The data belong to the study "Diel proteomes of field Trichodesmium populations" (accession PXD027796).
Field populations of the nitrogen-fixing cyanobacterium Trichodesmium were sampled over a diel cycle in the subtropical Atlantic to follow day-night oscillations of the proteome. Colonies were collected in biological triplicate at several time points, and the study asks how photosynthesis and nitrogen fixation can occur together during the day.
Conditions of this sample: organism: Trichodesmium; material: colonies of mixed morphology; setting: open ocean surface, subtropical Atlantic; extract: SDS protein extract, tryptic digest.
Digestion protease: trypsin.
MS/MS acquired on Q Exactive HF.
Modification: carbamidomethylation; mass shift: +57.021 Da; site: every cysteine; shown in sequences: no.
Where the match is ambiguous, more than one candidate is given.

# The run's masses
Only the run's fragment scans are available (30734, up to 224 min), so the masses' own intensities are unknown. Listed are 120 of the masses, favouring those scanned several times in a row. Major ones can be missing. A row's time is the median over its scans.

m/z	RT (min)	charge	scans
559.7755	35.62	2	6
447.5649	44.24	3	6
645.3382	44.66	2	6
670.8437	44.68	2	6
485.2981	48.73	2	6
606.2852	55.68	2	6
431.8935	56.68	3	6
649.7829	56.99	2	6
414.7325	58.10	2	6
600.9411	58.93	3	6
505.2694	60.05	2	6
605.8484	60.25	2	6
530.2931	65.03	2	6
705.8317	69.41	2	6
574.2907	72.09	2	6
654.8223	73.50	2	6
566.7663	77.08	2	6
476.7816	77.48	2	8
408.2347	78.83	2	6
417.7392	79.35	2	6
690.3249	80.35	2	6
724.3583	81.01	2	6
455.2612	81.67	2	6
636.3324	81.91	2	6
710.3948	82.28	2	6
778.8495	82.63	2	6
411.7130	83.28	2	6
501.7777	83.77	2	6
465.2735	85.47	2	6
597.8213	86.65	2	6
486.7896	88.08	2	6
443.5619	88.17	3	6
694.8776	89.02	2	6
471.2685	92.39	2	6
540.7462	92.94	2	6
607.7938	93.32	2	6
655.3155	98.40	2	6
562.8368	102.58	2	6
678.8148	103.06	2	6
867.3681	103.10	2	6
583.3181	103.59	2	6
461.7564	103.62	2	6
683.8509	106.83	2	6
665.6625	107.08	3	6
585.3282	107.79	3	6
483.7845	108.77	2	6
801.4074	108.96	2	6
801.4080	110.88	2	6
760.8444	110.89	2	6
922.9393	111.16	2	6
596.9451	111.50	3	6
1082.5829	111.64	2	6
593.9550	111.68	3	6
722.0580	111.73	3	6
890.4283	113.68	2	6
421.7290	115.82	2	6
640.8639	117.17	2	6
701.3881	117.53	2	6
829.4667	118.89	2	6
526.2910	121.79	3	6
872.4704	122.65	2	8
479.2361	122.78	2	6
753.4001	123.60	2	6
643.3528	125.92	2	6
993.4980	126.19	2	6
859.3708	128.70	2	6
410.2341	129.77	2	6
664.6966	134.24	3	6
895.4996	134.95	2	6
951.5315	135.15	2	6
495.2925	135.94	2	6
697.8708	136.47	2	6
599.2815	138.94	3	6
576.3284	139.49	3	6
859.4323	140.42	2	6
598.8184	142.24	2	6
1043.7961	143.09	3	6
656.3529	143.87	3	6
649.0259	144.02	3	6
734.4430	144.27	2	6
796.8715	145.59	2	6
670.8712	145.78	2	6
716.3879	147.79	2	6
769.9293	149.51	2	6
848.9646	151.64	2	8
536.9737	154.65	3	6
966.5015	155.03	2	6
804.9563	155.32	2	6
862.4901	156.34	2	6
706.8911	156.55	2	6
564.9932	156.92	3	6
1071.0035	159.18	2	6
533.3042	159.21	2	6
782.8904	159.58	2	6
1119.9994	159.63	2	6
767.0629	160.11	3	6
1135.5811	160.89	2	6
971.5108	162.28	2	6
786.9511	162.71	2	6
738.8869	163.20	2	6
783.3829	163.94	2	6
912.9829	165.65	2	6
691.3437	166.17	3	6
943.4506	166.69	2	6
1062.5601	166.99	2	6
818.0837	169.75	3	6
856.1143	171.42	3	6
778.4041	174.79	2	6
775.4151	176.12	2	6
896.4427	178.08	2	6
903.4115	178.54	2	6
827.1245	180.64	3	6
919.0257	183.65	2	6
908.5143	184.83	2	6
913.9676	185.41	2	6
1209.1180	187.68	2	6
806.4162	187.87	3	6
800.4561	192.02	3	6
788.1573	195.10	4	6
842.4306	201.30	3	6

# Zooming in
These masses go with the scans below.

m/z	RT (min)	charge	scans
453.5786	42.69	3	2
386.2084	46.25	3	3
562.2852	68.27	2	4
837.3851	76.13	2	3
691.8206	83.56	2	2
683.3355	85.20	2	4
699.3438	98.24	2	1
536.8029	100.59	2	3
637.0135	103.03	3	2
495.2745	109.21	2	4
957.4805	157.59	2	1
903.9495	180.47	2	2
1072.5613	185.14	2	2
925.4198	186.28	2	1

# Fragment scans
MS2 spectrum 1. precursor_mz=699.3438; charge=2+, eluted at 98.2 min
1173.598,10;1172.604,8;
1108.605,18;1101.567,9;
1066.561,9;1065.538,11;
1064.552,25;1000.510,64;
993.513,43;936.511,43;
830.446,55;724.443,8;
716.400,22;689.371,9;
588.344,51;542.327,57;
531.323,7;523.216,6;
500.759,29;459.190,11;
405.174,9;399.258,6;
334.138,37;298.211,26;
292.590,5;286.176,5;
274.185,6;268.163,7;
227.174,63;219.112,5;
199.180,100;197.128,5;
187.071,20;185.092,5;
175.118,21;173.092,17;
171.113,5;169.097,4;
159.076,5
Ions assigned: y8 = 830.446; y6 = 588.344; y9 = 993.513; b3 = 334.138; y10 = 1064.552; y7 = 716.400; y1 = 175.118; b2 = 187.071; b4 = 405.174; y5 = 531.323; y2 = 274.185; a2 = 159.076
ID: GEFAYNQGGSIVR
Posterior probability: 99%
Lower-ranked matches: -

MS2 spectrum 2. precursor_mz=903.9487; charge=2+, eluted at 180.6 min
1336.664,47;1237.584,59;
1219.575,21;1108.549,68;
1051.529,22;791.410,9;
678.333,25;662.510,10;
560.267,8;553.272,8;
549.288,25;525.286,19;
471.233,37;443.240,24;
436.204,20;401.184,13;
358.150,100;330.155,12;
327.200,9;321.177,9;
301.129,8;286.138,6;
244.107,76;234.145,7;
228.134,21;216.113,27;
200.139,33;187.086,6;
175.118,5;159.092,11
Ions assigned: b3 = 358.150; b2 = 244.107; y10 = 1108.549; y11 = 1237.584; y12 = 1336.664; b4 = 471.233; int NL-CO = 200.139; a2 = 216.113; y6 = 678.333; y5 = 549.288; a4 = 443.240; y9 = 1051.529; y11-H2O = 1219.575; int NL = 228.134; y4 = 436.204; a3 = 330.155; immonium W = 159.092; y3 = 321.177; y7 = 791.410; int NLV = 327.200; int WN = 301.129; b5-NH3 = 553.272; y2 = 234.145; int VEG = 286.138
ID: GWNLVEGPYIELDSSK
Posterior probability: 99%
Lower-ranked matches: -

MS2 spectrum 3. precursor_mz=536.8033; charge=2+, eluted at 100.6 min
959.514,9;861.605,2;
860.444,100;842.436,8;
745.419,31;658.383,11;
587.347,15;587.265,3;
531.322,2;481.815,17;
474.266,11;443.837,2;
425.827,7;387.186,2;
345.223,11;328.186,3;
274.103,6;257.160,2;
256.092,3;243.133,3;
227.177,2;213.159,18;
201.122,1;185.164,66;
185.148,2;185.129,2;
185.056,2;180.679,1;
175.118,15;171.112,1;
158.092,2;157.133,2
Ions assigned: y7 = 860.444; a2 = 185.164; y6 = 745.419; b2 = 213.159; y1 = 175.118; y8 = 959.514; y7-H2O = 842.436; b3 = 328.186; y4 = 531.322; y2-NH3 = 257.160; y1-NH3 = 158.092
ID: IVDE(+14.02)AKEVR
Posterior probability: 75%
Lower-ranked matches: IVDAEEKLR - 10%
The evidence is split between these peptides.

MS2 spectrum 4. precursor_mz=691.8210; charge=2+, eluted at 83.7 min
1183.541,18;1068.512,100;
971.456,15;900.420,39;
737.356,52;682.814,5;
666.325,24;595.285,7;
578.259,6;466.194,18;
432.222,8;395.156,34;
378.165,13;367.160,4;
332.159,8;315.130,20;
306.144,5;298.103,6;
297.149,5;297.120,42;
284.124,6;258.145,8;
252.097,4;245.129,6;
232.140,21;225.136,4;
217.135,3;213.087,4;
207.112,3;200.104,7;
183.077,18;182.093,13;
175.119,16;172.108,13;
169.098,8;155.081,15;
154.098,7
Ions assigned: y10 = 1068.512; y7 = 737.356; b3-H2O = 297.120; y8 = 900.420; b4-NH3 = 395.156; y6 = 666.325; y2 = 232.140; b3 = 315.130; b2-NH3 = 183.077; b5-NH3 = 466.194; y11 = 1183.541; y1 = 175.119; y9 = 971.456; a2 = 172.108; b2-H2O = 182.093; int PA = 169.098; y4 = 432.222; int PAY = 332.159; b2 = 200.104; y5 = 595.285; b3-NH3 = 298.103; y5-NH3 = 578.259; int ADP = 284.124; p-H2O(2+) = 682.814; int AYA = 306.144; int DP = 213.087
ID: QADPAYAAYAEGR
Posterior probability: 99%
Lower-ranked matches: -

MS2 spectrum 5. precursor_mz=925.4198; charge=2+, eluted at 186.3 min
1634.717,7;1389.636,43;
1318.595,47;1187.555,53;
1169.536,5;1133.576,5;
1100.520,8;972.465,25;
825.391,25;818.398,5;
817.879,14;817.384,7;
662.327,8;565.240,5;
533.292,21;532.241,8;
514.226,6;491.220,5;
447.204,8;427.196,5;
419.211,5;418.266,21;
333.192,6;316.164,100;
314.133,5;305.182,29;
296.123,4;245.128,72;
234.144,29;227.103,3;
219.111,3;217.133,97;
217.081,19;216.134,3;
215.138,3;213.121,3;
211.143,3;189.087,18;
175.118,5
Ions assigned: no ion series assigned
ID: no reliable match

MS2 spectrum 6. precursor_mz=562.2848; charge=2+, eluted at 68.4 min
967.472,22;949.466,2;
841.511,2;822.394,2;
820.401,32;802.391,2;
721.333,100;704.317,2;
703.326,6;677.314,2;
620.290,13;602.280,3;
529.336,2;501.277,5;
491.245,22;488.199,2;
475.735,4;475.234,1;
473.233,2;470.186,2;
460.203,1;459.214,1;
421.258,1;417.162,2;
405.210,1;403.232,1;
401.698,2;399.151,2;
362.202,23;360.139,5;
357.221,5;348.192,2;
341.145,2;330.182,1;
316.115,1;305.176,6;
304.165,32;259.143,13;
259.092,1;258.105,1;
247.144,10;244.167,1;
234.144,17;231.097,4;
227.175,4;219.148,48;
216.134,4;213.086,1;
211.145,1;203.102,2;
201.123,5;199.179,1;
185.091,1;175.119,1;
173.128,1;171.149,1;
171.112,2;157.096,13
Ions assigned: y7 = 721.333; int VF-CO = 219.148; b3 = 304.165; y8 = 820.401; y4 = 362.202; y9 = 967.472; y5 = 491.245; y2 = 234.144; b2 = 157.096; y6 = 620.290; int VF = 247.144; y7-H2O = 703.326; int VT = 201.123; int TEE = 360.139; int TE = 231.097; y2-H2O = 216.134; y6-H2O = 602.280; int FVT = 348.192; y5-H2O = 473.233; y8-H2O = 802.391; y9-H2O = 949.466; int TE-CO = 203.102; y8-H2O(2+) = 401.698; int TEEG = 417.162; int EE = 259.092; y9-H2O(2+) = 475.234; int FVT-H2O = 330.182; b4 = 403.232; int VT-CO = 173.128; int EGA = 258.105; int EEG = 316.115; int TE-H2O = 213.086
ID: GVFVTEEGASK
Posterior probability: 99%
Lower-ranked matches: -

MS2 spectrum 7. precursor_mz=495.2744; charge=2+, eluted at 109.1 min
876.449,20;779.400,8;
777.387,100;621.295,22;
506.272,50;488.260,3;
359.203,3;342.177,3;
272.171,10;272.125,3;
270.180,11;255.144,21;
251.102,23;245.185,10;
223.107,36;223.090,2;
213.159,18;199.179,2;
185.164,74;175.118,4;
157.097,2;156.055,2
Ions assigned: y7 = 777.387; a2 = 185.164; y4 = 506.272; y5 = 621.295; y2-NH3 = 255.144; y8 = 876.449; b2 = 213.159; b3 = 270.180; y2 = 272.171; y1 = 175.118; y3-NH3 = 342.177; y3 = 359.203; int GVD = 272.125; y4-H2O = 488.260; int VG = 157.097
ID: IVGVDFSPR
Posterior probability: 99%
Lower-ranked matches: -

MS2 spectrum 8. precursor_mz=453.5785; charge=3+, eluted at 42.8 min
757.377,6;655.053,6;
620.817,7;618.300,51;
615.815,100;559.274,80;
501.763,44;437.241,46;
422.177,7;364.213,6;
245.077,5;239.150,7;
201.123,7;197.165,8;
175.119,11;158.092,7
Ions assigned: y10(2+) = 615.815; y9(2+) = 559.274; y5 = 618.300; y7(2+) = 437.241; y8(2+) = 501.763; y1 = 175.119; y1-NH3 = 158.092; y3 = 422.177; y6-NH3 = 757.377; int DE = 245.077
ID: KLDEVRPVSCR
Posterior probability: 99%
Lower-ranked matches: -

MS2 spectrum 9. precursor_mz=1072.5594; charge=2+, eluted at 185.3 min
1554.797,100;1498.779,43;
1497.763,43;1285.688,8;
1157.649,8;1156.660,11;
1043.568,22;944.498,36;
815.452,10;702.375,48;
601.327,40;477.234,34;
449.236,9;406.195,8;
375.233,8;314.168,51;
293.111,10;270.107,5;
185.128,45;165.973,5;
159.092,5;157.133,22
Ions assigned: y14 = 1554.797; b3 = 314.168; y6 = 702.375; b2 = 185.128; y13 isotope = 1498.779; y13 = 1497.763; y5 = 601.327; y8 = 944.498; b4 = 477.234; y9 = 1043.568; a2 = 157.133; y10 = 1156.660; int EY = 293.111; y7 = 815.452; a4 = 449.236; int LEY = 406.195; y11 = 1285.688; y3 = 375.233; int GPD = 270.107
ID: ALEYIGPDELVEITPESIR
Posterior probability: 99%
Lower-ranked matches: -

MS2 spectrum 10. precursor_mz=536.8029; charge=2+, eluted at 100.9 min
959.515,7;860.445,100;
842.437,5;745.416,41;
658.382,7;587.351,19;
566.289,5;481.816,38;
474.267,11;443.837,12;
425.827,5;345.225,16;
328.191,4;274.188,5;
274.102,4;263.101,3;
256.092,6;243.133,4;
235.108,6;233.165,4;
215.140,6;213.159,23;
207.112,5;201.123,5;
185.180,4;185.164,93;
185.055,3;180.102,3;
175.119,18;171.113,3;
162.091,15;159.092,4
Ions assigned: y7 = 860.445; a2 = 185.164; y6 = 745.416; b2 = 213.159; y1 = 175.119; y8 = 959.515; y7-H2O = 842.437; b3 = 328.191
ID: IVDAEEKLR
Posterior probability: 30%
Lower-ranked matches: IVDE(+14.02)AKEVR - 15%; IVDEAKE(+14.02)VR - 15%

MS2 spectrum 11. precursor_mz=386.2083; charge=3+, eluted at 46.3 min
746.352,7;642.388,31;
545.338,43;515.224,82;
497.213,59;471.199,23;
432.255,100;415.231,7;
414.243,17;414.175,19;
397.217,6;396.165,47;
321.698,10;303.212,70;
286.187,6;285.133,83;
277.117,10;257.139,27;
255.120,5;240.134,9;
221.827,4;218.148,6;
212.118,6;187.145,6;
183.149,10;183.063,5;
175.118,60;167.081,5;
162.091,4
Ions assigned: y3 = 432.255; b2 = 285.133; b4 = 515.224; y2 = 303.212; y1 = 175.118; b4-H2O = 497.213; b3-H2O = 396.165; y4 = 545.338; y5 = 642.388; a2 = 257.139; b3 = 414.175; y3-H2O = 414.243; y5(2+) = 321.698; int FE = 277.117; y3-NH3 = 415.231; y2-NH3 = 286.187
ID: HFETPIEKR
Posterior probability: 90%
Lower-ranked matches: HFETPLEKR - 10%
Mass alone cannot separate the I and L versions.

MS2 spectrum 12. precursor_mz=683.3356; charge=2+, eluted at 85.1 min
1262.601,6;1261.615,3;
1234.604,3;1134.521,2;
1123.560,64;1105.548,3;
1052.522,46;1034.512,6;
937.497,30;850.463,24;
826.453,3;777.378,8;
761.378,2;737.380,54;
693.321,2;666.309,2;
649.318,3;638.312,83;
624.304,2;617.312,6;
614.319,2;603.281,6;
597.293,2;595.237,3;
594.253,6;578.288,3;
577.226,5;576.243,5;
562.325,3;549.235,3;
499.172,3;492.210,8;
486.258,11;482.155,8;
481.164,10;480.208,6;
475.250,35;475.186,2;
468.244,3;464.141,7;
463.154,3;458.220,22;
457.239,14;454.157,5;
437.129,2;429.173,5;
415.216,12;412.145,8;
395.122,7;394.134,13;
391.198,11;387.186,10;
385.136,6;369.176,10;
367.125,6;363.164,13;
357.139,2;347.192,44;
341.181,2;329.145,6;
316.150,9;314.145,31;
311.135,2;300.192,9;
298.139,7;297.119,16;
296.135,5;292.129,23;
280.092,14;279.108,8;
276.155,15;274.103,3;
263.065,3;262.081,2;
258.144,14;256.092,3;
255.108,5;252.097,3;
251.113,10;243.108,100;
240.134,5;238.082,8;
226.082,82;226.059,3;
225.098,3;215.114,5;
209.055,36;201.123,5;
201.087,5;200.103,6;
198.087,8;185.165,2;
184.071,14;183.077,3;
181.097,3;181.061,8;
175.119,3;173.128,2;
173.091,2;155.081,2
Ions assigned: b2 = 243.108; y5 = 638.312; b2-NH3 = 226.082; y10 = 1123.560; y6 = 737.380; y9 = 1052.522; y3 = 347.192; y4 = 475.250; b3 = 314.145; y8 = 937.497; y7 = 850.463; int YQ = 292.129; y4-NH3 = 458.220; b3-NH3 = 297.119; y2 = 276.155; y4-H2O = 457.239; y2-H2O = 258.144; int YQA = 363.164; int DSLV = 415.216; int VYQ = 391.198; int ADSL = 387.186; int SLV = 300.192; int DSL = 316.150; b4-NH3 = 412.145; int YQAE = 492.210; int DSL-H2O = 298.139; int QA = 200.103; y11-H2O(2+) = 617.312; y9-H2O = 1034.512; int QAE = 329.145; b4 = 429.173; int SL = 201.123; a2 = 215.114; int AE = 201.087; b3-H2O = 296.135; int ADS = 274.103; b2-H2O = 225.098; int ADS-H2O = 256.092; y10-H2O = 1105.548; b5-NH3 = 499.172; int AE-H2O = 183.077; int QAE-H2O = 311.135; int SL-CO = 173.128; int AE-CO = 173.091
ID: NQADSLVYQAEK
Posterior probability: 99%
Lower-ranked matches: -

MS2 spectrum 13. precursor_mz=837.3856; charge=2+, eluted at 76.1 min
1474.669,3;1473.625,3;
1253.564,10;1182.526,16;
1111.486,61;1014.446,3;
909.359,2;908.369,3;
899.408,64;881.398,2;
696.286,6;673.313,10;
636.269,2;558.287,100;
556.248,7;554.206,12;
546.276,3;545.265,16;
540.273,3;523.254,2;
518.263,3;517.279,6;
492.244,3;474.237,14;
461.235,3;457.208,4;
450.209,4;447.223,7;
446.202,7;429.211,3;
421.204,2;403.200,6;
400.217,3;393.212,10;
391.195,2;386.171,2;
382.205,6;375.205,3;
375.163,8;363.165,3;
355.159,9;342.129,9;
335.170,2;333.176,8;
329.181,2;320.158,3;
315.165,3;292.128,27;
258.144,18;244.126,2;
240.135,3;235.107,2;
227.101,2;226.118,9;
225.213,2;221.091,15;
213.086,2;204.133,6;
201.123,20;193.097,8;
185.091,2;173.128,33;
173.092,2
Ions assigned: y5 = 558.287; y8 = 899.408; y10 = 1111.486; a2 = 173.128; int GYA = 292.128; b2 = 201.123; b3 = 258.144; b6-H2O = 545.265; y11 = 1182.526; int GY = 221.091; b5-H2O = 474.237; int PDPED = 554.206; y12 = 1253.564; y6 = 673.313; a4 = 393.212; int PQE = 355.159; int DPE = 342.129; int PQ = 226.118; int GY-CO = 193.097; y3 = 333.176; y10(2+) = 556.248; y2 = 204.133; b4-H2O = 403.200; int PEDPQE = 696.286; y8(2+) = 450.209; int VGY = 320.158; y5-H2O = 540.273; b5 = 492.244; int GYAA = 363.165; y4 = 461.235; y3-H2O = 315.165; b3-H2O = 240.135; y8-H2O = 881.398; b4 = 421.204; int YA = 235.107; int PD-CO = 185.091; int VGYA = 391.195; int PD = 213.086; int PE = 227.101
ID: TVGYAAPDPEDPQEGK
Posterior probability: 99%
Lower-ranked matches: -

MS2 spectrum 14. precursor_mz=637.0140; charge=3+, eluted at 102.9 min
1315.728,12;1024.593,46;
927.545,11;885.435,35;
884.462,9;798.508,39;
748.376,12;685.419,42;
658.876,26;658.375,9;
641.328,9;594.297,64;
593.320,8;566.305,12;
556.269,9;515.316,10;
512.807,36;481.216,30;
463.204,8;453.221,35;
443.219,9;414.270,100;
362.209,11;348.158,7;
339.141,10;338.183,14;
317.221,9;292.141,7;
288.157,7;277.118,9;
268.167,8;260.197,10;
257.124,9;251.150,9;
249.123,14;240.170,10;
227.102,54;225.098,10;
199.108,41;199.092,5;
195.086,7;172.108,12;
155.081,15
Ions assigned: no ion series assigned
ID: unidentified

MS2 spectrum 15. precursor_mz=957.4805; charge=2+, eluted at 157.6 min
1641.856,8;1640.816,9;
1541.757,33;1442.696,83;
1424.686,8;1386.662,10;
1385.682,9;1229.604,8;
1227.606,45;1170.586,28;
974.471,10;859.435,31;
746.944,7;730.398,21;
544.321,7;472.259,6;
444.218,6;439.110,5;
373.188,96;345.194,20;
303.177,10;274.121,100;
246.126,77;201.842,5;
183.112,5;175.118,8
Ions assigned: b2 = 274.121; b3 = 373.188; y15 = 1442.696; a2 = 246.126; y12 = 1227.606; y16 = 1541.757; y8 = 859.435; y11 = 1170.586; y7 = 730.398; a3 = 345.194; y3 = 303.177; y9 = 974.471; y17 = 1640.816; y14 = 1385.682; y1 = 175.118; y15-H2O = 1424.686; y6 = 544.321; b4 = 472.259
ID: CLVVGGTGPVDEWGIAGAR
Posterior probability: 99%
Lower-ranked matches: -

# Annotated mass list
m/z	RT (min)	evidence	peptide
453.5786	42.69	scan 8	KLDEVRPVSCR
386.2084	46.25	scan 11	HFETPIEKR
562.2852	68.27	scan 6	GVFVTEEGASK
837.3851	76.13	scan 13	TVGYAAPDPEDPQEGK
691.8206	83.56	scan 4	QADPAYAAYAEGR
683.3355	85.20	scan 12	NQADSLVYQAEK
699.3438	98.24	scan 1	GEFAYNQGGSIVR
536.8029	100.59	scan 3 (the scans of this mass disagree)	IVDE(+14.02)AKEVR (uncertain)
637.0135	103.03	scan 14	unknown
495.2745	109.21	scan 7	IVGVDFSPR
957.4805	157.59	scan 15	CLVVGGTGPVDEWGIAGAR
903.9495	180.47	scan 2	GWNLVEGPYIELDSSK
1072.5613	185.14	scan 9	ALEYIGPDELVEITPESIR
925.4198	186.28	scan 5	unknown